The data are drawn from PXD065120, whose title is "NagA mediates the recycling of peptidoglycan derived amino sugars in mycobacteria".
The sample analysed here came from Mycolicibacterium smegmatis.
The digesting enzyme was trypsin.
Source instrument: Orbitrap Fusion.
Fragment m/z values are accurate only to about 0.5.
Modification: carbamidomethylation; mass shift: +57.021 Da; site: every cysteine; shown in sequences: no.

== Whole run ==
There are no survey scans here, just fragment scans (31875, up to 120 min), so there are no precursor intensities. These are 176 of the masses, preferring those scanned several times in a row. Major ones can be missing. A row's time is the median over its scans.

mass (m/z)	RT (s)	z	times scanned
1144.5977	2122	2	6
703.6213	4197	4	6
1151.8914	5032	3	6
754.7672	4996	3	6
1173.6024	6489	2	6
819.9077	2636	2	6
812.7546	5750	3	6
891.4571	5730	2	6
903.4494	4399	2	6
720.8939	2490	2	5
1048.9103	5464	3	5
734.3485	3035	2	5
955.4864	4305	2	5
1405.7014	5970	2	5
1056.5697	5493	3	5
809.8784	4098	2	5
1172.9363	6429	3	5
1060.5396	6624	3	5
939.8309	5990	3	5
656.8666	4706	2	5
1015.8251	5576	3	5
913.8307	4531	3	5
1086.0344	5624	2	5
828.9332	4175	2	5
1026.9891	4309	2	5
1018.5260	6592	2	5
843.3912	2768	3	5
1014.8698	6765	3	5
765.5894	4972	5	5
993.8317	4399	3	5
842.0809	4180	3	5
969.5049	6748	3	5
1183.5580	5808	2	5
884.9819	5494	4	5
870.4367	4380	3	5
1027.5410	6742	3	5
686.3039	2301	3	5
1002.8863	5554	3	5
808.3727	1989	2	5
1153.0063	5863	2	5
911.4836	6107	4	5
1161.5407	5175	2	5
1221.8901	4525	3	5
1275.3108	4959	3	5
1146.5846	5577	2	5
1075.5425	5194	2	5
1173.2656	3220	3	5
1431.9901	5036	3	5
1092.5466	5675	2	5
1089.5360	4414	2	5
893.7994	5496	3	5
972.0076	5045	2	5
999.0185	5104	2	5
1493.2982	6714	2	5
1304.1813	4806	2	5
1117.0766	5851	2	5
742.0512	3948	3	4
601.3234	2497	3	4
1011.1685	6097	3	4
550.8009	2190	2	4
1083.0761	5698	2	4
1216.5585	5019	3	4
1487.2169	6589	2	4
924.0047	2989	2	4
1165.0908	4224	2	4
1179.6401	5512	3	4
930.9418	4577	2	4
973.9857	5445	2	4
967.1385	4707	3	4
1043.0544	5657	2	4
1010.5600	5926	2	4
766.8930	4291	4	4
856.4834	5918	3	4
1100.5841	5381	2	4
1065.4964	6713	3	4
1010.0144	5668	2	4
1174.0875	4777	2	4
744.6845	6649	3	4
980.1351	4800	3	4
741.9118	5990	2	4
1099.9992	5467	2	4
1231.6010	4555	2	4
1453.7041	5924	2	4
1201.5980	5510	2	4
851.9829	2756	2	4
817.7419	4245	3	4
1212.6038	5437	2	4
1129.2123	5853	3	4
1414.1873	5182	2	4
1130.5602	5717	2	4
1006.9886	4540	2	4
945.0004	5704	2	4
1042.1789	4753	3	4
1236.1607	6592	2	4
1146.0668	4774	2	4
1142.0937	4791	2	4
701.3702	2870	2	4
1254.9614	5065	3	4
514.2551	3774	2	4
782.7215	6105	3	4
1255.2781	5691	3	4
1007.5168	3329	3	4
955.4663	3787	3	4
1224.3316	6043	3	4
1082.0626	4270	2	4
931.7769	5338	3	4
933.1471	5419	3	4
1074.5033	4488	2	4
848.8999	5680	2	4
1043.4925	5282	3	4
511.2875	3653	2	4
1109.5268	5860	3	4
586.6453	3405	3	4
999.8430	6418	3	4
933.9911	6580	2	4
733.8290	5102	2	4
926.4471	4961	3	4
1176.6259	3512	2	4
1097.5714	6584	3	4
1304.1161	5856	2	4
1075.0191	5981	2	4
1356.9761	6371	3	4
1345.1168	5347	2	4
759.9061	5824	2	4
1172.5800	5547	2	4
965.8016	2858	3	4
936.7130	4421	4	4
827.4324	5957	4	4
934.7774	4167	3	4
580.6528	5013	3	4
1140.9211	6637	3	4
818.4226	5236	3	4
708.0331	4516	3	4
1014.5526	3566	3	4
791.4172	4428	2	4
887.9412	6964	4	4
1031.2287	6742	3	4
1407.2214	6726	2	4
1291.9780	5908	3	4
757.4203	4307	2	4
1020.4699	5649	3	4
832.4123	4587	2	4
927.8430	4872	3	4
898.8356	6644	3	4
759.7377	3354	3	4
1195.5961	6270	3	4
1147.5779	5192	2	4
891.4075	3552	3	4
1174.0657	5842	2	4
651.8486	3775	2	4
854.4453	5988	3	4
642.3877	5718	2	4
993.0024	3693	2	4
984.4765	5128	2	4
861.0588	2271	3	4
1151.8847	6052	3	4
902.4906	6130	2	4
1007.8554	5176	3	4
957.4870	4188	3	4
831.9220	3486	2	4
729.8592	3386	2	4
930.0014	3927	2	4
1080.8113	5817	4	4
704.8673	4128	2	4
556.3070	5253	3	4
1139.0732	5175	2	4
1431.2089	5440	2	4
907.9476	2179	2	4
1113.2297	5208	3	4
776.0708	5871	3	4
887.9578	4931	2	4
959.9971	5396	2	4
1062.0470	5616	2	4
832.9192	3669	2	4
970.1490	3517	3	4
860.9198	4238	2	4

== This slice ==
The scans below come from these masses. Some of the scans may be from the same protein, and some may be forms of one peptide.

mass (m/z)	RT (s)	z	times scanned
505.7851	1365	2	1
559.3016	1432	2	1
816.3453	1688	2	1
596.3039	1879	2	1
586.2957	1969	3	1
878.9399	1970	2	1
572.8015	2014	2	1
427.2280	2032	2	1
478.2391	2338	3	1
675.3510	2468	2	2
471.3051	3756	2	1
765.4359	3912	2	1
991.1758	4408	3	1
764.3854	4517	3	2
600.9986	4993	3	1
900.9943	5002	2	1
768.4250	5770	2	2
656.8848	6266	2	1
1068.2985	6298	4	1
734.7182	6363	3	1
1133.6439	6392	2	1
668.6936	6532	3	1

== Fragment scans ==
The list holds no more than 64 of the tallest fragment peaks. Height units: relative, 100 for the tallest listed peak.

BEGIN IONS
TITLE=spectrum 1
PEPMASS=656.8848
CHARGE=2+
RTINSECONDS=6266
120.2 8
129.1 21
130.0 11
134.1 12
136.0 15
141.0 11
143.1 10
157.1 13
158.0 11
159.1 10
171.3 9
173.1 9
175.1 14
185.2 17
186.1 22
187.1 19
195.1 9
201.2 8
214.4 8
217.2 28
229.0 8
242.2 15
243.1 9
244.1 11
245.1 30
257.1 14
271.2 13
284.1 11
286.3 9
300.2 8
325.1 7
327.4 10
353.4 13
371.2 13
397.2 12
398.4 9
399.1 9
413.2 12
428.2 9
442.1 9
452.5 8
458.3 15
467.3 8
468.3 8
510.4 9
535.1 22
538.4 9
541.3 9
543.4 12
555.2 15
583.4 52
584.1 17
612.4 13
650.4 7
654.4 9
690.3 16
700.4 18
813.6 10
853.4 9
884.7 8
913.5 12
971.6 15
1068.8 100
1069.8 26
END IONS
Match: FPPSALLEGLLR (0.99)
Annotation: 157.1 y1-H2O, 175.1 y1, 217.2 a2, 245.1 b2, 271.2 y2-NH3, 325.1 b3-NH3, 458.3 y4, 583.4 y11(2+), 700.4 y6, 813.6 y7, 884.7 y8, 971.6 y9, 1068.8 y10, 1069.8 y10+i

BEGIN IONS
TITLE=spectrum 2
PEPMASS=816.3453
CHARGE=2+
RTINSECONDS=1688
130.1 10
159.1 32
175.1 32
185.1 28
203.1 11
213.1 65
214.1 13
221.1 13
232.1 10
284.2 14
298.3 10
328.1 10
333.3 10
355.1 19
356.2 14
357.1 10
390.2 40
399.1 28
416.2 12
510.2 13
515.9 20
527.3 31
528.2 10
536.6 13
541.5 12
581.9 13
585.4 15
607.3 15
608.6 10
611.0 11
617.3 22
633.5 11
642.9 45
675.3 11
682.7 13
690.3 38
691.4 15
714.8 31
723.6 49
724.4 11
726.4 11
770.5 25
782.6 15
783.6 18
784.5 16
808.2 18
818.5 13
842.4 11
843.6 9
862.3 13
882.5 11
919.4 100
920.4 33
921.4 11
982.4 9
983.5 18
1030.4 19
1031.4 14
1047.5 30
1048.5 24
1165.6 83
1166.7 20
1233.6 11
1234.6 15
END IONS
Match: ADPDWQGGDYHGTGR (0.99)
Annotation: 175.1 y1, 232.1 y2, 284.2 b3, 333.3 y3, 390.2 y4, 399.1 b4, 527.3 y5, 528.2 y5+i, 585.4 b5, 617.3 y11(2+), 690.3 y6, 691.4 y6+i, 723.6 y13(2+), 862.3 y8, 919.4 y9, 920.4 y9+i, 1030.4 y10-NH3, 1031.4 y10-NH3+i, 1047.5 y10, 1048.5 y10+i, 1233.6 y11

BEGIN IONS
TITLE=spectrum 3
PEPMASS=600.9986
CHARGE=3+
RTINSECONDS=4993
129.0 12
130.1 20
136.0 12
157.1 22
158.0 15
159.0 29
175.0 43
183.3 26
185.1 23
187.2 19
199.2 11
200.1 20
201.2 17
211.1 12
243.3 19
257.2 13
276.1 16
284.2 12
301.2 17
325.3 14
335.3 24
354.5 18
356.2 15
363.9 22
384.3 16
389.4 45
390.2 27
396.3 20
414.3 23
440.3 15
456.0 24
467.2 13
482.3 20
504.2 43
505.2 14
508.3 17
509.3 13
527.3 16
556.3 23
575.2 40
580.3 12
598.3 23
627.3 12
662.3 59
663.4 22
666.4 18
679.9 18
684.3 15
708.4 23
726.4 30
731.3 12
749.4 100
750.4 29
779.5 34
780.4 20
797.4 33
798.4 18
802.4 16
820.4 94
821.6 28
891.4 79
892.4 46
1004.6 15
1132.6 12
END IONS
Match: LGTAAIAAGALAASSADLTR (0.99)
Annotation: 157.1 y1-H2O, 175.0 y1, 276.1 y2, 389.4 y3, 414.3 b5, 456.0 b11(2+), 482.3 b12-H2O(2+), 504.2 y4, 505.2 y4+i, 527.3 b6, 575.2 y5, 580.3 b7-H2O, 598.3 b7, 662.3 y6, 663.4 y6+i, 708.4 b9-H2O, 726.4 b9, 731.3 y7-H2O, 749.4 y7, 750.4 y7+i, 797.4 b10, 798.4 b10+i, 820.4 y8, 891.4 y9, 892.4 y9+i, 1004.6 y10, 1132.6 y12

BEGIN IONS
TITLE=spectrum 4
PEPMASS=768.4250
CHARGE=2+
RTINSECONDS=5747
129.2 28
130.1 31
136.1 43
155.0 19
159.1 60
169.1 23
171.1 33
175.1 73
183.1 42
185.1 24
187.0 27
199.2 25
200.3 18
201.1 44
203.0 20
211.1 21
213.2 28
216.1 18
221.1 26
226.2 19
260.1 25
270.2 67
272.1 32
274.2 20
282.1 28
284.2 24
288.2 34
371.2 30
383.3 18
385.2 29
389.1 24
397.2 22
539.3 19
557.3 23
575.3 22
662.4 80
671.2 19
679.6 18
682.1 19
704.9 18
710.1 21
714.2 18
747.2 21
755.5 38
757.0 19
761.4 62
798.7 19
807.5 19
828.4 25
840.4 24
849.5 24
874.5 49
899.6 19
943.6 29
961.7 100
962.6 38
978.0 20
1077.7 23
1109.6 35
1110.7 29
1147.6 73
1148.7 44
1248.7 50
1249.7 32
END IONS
Match: TSVTWSLVSSSLLR (0.99)
Annotation: 159.1 imm. W, 171.1 b2-H2O, 175.1 y1, 260.1 a3, 270.2 b3-H2O or y2-H2O, 288.2 y2 or b3, 371.2 b4-H2O, 383.3 y3-H2O, 389.1 b4, 557.3 b5-H2O, 575.3 b5 or y5, 662.4 y6, 761.4 y7, 874.5 y8 or b8, 943.6 y9-H2O or b9-H2O, 961.7 y9, 962.6 y9+i, 1147.6 y10, 1148.7 y10+i, 1248.7 y11, 1249.7 y11+i

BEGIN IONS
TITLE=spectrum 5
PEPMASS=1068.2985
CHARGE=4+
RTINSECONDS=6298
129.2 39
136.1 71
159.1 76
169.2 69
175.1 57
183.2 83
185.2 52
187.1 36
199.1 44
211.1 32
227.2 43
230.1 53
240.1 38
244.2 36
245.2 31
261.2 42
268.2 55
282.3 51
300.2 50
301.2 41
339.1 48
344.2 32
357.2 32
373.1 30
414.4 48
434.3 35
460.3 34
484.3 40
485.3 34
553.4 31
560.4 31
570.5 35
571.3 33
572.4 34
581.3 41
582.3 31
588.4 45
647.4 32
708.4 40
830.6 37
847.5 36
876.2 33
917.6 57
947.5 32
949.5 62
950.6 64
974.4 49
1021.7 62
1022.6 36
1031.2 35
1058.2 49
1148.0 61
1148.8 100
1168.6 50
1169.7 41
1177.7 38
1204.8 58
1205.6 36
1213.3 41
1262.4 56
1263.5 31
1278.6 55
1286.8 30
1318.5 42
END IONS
Match: KPSFQPPPAAFPIAWNLLYADIASTSAHTIDKFQEQNR (0.90)
Annotation: 136.1 imm. Y, 159.1 imm. W, 175.1 y1, 460.3 b4, 588.4 b5, 949.5 y7, 950.6 b9, 1148.0 y20(2+), 1168.6 b11, 1169.7 b11+i, 1177.7 y9, 1204.8 y21(2+), 1278.6 y10, 1318.5 y23(2+)

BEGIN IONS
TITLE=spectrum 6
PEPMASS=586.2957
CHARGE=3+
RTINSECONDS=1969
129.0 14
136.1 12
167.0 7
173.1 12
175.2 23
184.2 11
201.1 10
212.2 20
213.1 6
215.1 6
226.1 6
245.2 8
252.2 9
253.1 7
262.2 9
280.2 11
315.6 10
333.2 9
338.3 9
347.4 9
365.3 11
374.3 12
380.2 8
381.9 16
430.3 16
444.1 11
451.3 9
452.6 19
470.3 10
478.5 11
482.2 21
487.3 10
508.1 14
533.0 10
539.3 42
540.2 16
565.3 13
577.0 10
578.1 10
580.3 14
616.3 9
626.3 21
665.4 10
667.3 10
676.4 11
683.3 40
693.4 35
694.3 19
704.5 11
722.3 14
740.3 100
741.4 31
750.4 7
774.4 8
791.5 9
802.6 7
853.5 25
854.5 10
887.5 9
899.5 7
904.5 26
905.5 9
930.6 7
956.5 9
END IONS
Match: LSIHNQPNLGGSGGYSR (0.99)
Annotation: 136.1 imm. Y, 173.1 a2, 175.2 y1, 201.1 b2, 226.1 b4(2+), 245.2 y2-NH3, 262.2 y2, 347.4 b6(2+), 451.3 b4, 482.2 y4, 533.0 y11(2+), 539.3 y5, 540.2 y5+i, 565.3 b5, 626.3 y6, 665.4 a6 or y7-H2O, 683.3 y7, 693.4 b6, 694.3 b6+i, 722.3 y14(2+) or y8-H2O, 740.3 y8, 741.4 y8+i, 853.5 y9, 854.5 y9+i, 904.5 b8, 905.5 b8+i

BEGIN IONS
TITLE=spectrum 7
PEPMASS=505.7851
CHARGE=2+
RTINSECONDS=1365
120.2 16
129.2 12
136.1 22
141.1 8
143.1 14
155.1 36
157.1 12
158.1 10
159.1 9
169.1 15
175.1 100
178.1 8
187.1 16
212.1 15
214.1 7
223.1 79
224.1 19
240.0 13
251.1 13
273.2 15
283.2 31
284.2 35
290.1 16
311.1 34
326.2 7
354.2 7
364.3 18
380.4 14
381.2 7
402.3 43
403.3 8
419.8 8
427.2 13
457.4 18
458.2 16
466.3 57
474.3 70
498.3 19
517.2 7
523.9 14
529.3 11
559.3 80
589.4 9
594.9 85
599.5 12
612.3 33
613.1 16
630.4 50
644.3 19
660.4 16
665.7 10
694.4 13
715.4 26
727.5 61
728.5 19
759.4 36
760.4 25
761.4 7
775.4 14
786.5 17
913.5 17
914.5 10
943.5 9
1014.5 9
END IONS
Match: PGEPLDVRK (0.99)
Annotation: 129.2 y1-H2O, 155.1 b2, 284.2 b3, 364.3 y6(2+), 381.2 b4, 402.3 y3, 403.3 y3+i, 419.8 y7-H2O(2+), 457.4 y8(2+), 630.4 y5, 727.5 y6, 728.5 y6+i, 913.5 y8, 914.5 y8+i

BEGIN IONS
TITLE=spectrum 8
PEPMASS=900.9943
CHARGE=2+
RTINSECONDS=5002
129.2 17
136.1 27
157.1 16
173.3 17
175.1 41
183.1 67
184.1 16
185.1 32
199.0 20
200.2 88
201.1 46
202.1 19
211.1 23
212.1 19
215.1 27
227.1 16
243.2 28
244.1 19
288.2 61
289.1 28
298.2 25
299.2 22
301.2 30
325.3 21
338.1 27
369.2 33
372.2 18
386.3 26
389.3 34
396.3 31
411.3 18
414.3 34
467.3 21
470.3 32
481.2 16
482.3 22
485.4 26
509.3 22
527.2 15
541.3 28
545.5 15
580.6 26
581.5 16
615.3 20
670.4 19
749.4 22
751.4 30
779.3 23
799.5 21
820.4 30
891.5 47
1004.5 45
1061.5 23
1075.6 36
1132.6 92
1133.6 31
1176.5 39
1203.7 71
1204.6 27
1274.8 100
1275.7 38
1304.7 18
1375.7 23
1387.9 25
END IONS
The same neutral mass as scan 3, in a different charge state and at about the same time. The peaks in common include that scan's b6, y1, y3, y7, y8, y9, y10 and y12.
Match: LGTAAIAAGALAASSADLTR (0.99)
Annotation: 157.1 y1-H2O, 175.1 y1, 325.3 b4-H2O, 372.2 y3-NH3, 386.3 a5, 389.3 y3, 396.3 b5-H2O, 414.3 b5, 509.3 b6-H2O, 527.2 b6, 749.4 y7, 820.4 y8, 891.5 y9, 1004.5 y10, 1075.6 y11, 1132.6 y12, 1133.6 y12+i, 1203.7 y13, 1204.6 y13+i, 1274.8 y14, 1275.7 y14+i, 1387.9 y15

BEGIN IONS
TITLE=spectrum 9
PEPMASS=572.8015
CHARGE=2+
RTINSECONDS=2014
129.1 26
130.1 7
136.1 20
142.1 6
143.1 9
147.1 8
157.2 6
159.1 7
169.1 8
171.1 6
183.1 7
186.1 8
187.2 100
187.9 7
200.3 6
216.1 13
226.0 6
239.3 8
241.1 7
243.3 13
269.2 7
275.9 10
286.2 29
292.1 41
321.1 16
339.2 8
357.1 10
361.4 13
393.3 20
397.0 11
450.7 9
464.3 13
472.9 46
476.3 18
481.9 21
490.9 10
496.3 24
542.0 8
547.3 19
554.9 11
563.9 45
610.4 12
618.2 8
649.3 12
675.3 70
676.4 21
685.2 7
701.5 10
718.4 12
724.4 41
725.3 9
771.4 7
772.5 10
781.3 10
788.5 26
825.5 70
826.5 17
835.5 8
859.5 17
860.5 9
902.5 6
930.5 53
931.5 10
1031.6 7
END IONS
Match: TIAALGAGEEGR (0.99)
Annotation: 157.2 y1-H2O, 187.2 a2, 269.2 b3-NH3, 286.2 b3, 339.2 b4-H2O, 357.1 b4, 361.4 y3, 547.3 y5, 563.9 parent-H2O(2+), 675.3 y7, 676.4 y7+i, 771.4 y8-NH3, 788.5 y8, 859.5 y9, 860.5 y9+i, 930.5 y10, 931.5 y10+i

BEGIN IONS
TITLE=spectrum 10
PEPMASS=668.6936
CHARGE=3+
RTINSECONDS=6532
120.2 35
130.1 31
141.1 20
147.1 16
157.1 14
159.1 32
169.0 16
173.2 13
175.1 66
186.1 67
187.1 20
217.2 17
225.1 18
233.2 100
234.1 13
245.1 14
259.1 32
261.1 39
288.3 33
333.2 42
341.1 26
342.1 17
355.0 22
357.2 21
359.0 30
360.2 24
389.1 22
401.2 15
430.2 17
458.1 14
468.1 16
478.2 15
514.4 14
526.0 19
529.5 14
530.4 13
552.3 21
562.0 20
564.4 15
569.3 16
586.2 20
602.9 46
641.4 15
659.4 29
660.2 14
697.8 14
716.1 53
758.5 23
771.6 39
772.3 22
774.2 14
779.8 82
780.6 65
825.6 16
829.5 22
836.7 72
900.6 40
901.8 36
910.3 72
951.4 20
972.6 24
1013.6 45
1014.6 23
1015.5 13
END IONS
Match: ANFLQLLTAVAETWRDR (0.99)
Annotation: 120.2 imm. F, 157.1 y1-H2O, 159.1 imm. W, 169.0 b2-NH3, 175.1 y1, 186.1 b2, 333.2 b3, 552.3 y9(2+), 602.9 y10(2+), 659.4 y11(2+) or a6, 716.1 y12(2+), 779.8 y13(2+) or b14(2+), 836.7 y14(2+), 910.3 y15(2+), 972.6 b9

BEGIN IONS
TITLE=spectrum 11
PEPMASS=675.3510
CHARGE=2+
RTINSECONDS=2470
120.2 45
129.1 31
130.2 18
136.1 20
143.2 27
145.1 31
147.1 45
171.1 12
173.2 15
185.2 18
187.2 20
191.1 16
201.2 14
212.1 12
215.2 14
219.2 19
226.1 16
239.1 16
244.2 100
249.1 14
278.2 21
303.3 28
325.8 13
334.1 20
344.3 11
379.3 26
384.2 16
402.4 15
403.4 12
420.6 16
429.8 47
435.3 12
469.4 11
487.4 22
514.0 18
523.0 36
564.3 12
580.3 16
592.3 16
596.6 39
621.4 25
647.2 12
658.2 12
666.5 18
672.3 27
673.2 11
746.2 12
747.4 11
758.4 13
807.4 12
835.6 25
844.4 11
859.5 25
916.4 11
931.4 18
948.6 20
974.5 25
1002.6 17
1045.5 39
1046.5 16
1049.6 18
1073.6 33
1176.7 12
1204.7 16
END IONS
Match: TAQTIYIEADPK (0.99)
Annotation: 129.1 y1-H2O, 136.1 imm. Y, 145.1 a2, 147.1 y1, 173.2 b2, 226.1 y2-H2O, 244.2 y2, 384.2 b4-H2O, 402.4 b4, 487.4 a5, 666.5 parent-H2O(2+), 672.3 y6, 673.2 y6+i, 835.6 y7, 931.4 y8-NH3, 948.6 y8, 974.5 b9-NH3, 1049.6 y9

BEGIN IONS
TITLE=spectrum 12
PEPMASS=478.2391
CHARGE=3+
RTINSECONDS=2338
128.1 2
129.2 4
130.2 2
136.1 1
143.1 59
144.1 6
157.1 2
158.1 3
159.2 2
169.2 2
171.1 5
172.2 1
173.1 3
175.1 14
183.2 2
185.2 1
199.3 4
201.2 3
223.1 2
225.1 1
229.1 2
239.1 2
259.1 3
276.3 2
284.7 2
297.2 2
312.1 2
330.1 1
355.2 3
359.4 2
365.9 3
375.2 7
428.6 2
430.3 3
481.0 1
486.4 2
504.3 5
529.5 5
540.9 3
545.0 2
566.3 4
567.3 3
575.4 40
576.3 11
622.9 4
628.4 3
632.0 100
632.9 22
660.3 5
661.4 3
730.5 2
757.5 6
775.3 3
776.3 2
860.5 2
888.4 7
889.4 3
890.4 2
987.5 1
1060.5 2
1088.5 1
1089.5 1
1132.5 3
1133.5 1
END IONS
Match: TADGTRLDADELR (0.35)
Annotation: 158.1 y1-NH3, 173.1 b2, 175.1 y1, 545.0 y9(2+)

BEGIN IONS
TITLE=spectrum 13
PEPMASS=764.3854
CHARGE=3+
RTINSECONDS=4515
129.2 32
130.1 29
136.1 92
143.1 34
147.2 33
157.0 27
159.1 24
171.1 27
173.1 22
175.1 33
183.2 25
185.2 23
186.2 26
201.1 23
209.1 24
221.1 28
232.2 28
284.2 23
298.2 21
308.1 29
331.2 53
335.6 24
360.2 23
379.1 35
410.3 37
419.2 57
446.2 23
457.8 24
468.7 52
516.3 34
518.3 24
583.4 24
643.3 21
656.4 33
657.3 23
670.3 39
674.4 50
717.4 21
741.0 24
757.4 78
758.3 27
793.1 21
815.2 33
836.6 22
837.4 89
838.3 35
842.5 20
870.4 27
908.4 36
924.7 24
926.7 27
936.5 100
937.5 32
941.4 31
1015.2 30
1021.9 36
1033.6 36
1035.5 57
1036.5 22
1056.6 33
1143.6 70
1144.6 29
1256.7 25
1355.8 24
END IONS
Match: RFDPGTYVVLSDALSSHDVGR (0.99)
Annotation: 129.2 a1, 136.1 imm. Y, 175.1 y1, 232.2 y2, 331.2 y3, 419.2 b3, 446.2 y4, 468.7 b8(2+), 516.3 b4, 518.3 b9(2+), 583.4 y5, 656.4 b6-H2O, 670.3 y6, 674.4 b6, 757.4 y7, 758.3 y7+i, 837.4 b7, 838.3 b7+i, 870.4 y8, 936.5 b8, 937.5 b8+i, 941.4 y9, 1035.5 b9, 1036.5 b9+i, 1056.6 y10, 1143.6 y11, 1144.6 y11+i, 1256.7 y12, 1355.8 y13

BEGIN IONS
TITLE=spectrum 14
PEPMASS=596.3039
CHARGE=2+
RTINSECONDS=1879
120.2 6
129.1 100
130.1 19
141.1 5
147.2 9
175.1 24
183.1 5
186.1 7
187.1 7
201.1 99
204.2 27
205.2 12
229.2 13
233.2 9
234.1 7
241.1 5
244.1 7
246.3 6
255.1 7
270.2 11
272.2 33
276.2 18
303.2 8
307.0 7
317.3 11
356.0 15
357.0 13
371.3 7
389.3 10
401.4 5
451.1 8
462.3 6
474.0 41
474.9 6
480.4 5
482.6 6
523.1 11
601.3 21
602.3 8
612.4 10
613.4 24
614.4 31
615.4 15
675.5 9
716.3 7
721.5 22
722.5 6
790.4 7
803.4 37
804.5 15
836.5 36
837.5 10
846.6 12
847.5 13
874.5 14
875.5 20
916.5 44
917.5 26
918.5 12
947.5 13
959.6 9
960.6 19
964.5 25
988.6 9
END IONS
Match: FKLSDAEEPR (0.99)
Annotation: 175.1 y1, 255.1 y2-NH3, 272.2 y2, 276.2 b2, 371.3 b3-H2O, 389.3 b3, 401.4 y3, 523.1 y9(2+), 601.3 y5, 602.3 y5+i, 716.3 y6, 803.4 y7, 804.5 y7+i, 916.5 y8, 917.5 y8+i

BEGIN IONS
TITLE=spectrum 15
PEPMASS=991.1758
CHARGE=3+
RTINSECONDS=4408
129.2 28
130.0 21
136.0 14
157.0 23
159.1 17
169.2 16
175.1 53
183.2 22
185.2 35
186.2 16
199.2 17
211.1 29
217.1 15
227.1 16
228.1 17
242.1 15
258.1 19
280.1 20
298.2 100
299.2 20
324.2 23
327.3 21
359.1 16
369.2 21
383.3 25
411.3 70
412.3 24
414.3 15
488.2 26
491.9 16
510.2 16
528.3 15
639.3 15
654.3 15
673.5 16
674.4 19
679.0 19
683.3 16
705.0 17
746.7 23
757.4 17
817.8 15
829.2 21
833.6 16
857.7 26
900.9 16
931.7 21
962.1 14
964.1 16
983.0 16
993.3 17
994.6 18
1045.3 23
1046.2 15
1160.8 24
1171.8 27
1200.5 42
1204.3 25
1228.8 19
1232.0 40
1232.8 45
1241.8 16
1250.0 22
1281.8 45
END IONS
Match: SPILVGGQMLNLQEPSHLHVM[Oxidation]GEVVDR (0.90)
Annotation: 175.1 y1, 185.2 b2, 280.1 b3-H2O, 298.2 b3, 383.3 a4, 411.3 b4, 412.3 b4+i, 488.2 y4, 510.2 b5, 674.4 y6, 746.7 y13(2+), 931.7 y16(2+), 1045.3 y18(2+), 1232.0 y22(2+)

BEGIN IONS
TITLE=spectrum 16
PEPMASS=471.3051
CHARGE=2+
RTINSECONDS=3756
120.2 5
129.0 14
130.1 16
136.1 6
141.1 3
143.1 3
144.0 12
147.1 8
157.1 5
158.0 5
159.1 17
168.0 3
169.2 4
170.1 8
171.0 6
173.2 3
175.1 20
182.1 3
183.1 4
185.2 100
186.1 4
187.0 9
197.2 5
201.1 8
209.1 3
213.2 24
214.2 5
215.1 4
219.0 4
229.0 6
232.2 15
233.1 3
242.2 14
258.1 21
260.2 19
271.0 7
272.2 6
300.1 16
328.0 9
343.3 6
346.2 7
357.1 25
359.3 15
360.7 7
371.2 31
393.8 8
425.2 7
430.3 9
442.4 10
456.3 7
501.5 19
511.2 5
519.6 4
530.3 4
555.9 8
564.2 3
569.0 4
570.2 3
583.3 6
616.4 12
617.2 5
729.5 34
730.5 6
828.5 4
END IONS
Match: LVLDAAVLK (0.99)
Annotation: 129.0 y1-H2O, 130.1 y1-NH3, 147.1 y1, 185.2 a2, 213.2 b2, 242.2 y2-H2O, 260.2 y2, 359.3 y3, 430.3 y4, 501.5 y5, 583.3 b6, 616.4 y6, 729.5 y7, 730.5 y7+i, 828.5 y8

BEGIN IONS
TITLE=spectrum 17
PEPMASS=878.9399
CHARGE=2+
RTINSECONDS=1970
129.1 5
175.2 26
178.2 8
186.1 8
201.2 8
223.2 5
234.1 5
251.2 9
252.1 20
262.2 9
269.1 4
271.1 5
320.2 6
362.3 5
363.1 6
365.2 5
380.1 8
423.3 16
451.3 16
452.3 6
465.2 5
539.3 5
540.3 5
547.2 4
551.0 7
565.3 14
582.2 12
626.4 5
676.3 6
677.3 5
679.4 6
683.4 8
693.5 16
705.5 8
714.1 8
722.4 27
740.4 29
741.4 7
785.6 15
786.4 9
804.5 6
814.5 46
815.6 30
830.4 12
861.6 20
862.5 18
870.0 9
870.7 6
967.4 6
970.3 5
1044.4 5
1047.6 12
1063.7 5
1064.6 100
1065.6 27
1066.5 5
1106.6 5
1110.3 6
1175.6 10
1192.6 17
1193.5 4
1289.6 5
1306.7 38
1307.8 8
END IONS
Same neutral mass as scan 6, at another charge and at about the same time. Recurring here: scan 6's b5, b6, y1, y2, y5, y6, y7 and y8.
Match: LSIHNQPNLGGSGGYSR (0.99)
Annotation: 175.2 y1, 201.2 b2, 262.2 y2, 423.3 a4, 451.3 b4, 452.3 b4+i, 465.2 y4-NH3, 539.3 y5, 547.2 b5-H2O, 565.3 b5, 626.4 y6, 676.3 b6-NH3, 683.4 y7, 693.5 b6, 722.4 y14(2+) or y8-H2O, 740.4 y8, 741.4 y8+i, 870.0 parent-H2O(2+), 967.4 y10, 1064.6 y11, 1065.6 y11+i, 1175.6 y12-NH3, 1192.6 y12, 1193.5 y12+i, 1289.6 y13-NH3, 1306.7 y13, 1307.8 y13+i

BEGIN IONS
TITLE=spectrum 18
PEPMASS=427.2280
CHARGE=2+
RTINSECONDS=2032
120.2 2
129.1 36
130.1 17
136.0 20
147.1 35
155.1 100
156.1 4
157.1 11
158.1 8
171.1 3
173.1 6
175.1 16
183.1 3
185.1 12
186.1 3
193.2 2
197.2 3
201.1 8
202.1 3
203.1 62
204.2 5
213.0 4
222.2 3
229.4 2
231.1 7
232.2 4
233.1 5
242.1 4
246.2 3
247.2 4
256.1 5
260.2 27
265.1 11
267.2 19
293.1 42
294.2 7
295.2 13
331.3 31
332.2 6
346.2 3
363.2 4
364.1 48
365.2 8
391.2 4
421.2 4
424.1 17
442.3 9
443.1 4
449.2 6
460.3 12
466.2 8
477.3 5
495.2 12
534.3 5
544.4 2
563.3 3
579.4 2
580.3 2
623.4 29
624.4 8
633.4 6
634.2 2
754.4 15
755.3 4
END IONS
Match: VMYEALK (0.99)
Annotation: 129.1 y1-H2O, 136.0 imm. Y, 147.1 y1, 203.1 a2, 231.1 b2, 260.2 y2, 331.3 y3, 442.3 y4-H2O, 460.3 y4, 623.4 y5, 624.4 y5+i, 754.4 y6, 755.3 y6+i

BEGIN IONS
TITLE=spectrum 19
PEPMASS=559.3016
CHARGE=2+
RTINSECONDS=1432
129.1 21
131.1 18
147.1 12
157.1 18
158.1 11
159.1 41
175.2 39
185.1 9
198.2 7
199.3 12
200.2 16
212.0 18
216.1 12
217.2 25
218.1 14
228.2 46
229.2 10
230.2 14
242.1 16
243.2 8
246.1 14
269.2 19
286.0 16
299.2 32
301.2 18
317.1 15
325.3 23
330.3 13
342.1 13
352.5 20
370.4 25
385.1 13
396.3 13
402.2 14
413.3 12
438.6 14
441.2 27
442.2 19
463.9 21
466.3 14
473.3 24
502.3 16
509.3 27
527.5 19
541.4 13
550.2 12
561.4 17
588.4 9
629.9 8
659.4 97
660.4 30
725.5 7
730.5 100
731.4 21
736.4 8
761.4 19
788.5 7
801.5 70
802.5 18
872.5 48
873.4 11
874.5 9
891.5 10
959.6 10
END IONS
Match: TGSAAAVSAVQR (0.99)
Annotation: 131.1 a2, 159.1 b2, 175.2 y1, 228.2 b3-H2O, 246.1 b3, 299.2 b4-H2O, 317.1 b4, 330.3 y6(2+), 402.2 y3, 441.2 b6-H2O, 473.3 y4, 550.2 parent-H2O(2+), 659.4 y6, 660.4 y6+i, 730.5 y7, 731.4 y7+i, 801.5 y8, 802.5 y8+i, 872.5 y9, 873.4 y9+i, 959.6 y10

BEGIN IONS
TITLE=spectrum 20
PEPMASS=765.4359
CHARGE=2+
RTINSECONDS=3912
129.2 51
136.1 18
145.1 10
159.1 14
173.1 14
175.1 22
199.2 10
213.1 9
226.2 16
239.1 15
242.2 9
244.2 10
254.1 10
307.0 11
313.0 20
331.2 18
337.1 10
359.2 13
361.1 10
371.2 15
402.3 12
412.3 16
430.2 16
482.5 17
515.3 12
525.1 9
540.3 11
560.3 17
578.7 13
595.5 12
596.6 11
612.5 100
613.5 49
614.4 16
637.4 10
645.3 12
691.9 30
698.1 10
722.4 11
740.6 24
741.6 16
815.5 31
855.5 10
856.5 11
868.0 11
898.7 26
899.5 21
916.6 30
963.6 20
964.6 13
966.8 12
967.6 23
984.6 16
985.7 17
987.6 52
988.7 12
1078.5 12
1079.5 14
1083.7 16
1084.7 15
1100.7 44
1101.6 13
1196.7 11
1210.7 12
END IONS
Match: TASAVIATGVVGGLASR (0.99)
Annotation: 145.1 a2, 173.1 b2, 175.1 y1, 242.2 b3-H2O, 244.2 y2-H2O, 331.2 b4, 402.3 a5, 412.3 b5-H2O, 430.2 b5, 515.3 a6, 560.3 y6, 614.4 b7, 815.5 y9, 916.6 y10, 987.6 y11, 988.7 y11+i, 1100.7 y12, 1101.6 y12+i

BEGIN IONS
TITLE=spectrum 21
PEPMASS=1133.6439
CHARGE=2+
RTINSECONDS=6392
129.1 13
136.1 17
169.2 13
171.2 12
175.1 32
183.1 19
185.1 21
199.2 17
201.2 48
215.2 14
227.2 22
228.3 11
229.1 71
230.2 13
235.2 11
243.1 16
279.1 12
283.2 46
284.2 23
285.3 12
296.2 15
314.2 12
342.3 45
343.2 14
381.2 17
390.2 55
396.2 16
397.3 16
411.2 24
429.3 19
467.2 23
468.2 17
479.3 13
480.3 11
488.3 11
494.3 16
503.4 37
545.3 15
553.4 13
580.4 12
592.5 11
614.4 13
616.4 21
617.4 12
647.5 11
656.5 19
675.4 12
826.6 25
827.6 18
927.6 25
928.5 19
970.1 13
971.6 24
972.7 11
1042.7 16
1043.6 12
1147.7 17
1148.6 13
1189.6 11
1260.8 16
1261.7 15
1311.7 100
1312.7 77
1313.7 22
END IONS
Match: LLTPGQPVSIIGDTVTWTLVR (0.85)
Annotation: 175.1 y1, 199.2 a2, 227.2 b2, 397.3 a4, 488.3 y4, 592.5 b6-H2O, 970.1 y18(2+), 1147.7 y10, 1148.6 y10+i, 1260.8 y11, 1261.7 y11+i

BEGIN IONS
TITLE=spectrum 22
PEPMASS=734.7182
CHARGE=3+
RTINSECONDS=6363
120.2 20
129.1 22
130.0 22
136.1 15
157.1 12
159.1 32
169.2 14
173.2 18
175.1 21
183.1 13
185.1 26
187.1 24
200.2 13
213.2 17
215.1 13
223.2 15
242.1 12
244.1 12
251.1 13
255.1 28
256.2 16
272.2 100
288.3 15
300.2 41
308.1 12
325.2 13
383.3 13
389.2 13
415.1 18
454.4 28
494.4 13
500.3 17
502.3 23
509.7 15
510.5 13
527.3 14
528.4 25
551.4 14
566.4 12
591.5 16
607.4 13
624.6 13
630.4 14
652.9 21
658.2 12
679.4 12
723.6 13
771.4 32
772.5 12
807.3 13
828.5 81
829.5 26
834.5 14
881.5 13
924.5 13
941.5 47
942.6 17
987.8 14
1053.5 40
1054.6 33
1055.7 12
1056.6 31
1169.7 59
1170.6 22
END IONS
Match: QTLGEAAVEHITTFLSSELR (0.60)
Annotation: 120.2 imm. F, 157.1 y1-H2O, 175.1 y1, 288.3 y2, 325.2 b3-H2O, 383.3 b4-NH3, 527.3 y9(2+), 566.4 b11-H2O(2+), 591.5 y5, 828.5 y15-H2O(2+), 834.5 y7-NH3, 881.5 b9-H2O, 1053.5 y9, 1054.6 y9+i

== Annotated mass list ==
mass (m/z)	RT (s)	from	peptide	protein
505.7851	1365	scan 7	PGEPLDVRK	glfT2
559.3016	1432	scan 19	TGSAAAVSAVQR	Spermatogenesis-associated protein 20-like TRX domain-containing protein (I7FJQ8)
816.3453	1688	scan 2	ADPDWQGGDYHGTGR	metXA
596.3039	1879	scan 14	FKLSDAEEPR	glfT2
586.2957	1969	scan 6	LSIHNQPNLGGSGGYSR	glfT2
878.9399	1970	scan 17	LSIHNQPNLGGSGGYSR	glfT2
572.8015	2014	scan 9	TIAALGAGEEGR	fba
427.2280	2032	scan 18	VMYEALK	glfT2
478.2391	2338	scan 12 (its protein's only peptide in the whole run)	TADGTRLDADELR (only a guess)	Cyclohexanone monooxygenase (A0QWB6), if the peptide is right (rests on one peptide)
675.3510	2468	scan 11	TAQTIYIEADPK	Cyclase/dehydrase (A0R040)
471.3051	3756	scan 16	LVLDAAVLK	Cyclase/dehydrase (A0R040)
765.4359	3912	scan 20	TASAVIATGVVGGLASR	Tryptophan-rich sensory protein (A0QRI7)
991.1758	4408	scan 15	SPILVGGQMLNLQEPSHLHVM[Oxidation]GEVVDR	glfT2
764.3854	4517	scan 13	RFDPGTYVVLSDALSSHDVGR	metXA
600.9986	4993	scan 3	LGTAAIAAGALAASSADLTR	Tryptophan-rich sensory protein (A0QRI7)
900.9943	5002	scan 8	LGTAAIAAGALAASSADLTR	Tryptophan-rich sensory protein (A0QRI7)
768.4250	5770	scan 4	TSVTWSLVSSSLLR	Cyclase/dehydrase (A0R040)
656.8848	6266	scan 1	FPPSALLEGLLR	Spermatogenesis-associated protein 20-like TRX domain-containing protein (I7FJQ8)
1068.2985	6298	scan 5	KPSFQPPPAAFPIAWNLLYADIASTSAHTIDKFQEQNR	Tryptophan-rich sensory protein (A0QRI7)
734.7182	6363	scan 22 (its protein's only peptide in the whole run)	QTLGEAAVEHITTFLSSELR (uncertain)	Glutamate--ammonia ligase (I7G4U1), if the peptide is right (rests on one peptide)
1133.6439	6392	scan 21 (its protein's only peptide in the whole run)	LLTPGQPVSIIGDTVTWTLVR	lspA (rests on one peptide)
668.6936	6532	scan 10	ANFLQLLTAVAETWRDR	Spermatogenesis-associated protein 20-like TRX domain-containing protein (I7FJQ8)

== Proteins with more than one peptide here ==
- Scans 1, 10 and 19: 3 peptides of Spermatogenesis-associated protein 20-like TRX domain-containing protein (MSMEI_5121, I7FJQ8). These scans cover residues 126-142, 200-211 and 216-227 of its 657 residues.
- Scans 2 and 13: 2 peptides of Homoserine O-acetyltransferase (metXA, A0QSZ0). These scans cover residues 210-224 and 283-303 of its 380 residues.
- Scans 3, 5, 8 and 20: 3 peptides of Tryptophan-rich sensory protein (MSMEG_1131, A0QRI7). These scans cover residues 9-25, 37-74 and 105-124 of its 161 residues.
- Scans 4, 11 and 16: 3 peptides of Cyclase/dehydrase (MSMEG_4251, A0R040). These scans cover residues 5-16, 54-62 and 76-89 of its 145 residues.
- Scans 6, 7, 14, 15, 17 and 18: 5 peptides of Galactofuranosyltransferase GlfT2 (glfT2, A0R628). These scans cover residues 28-36, 233-256, 289-315 and 335-344 of its 646 residues.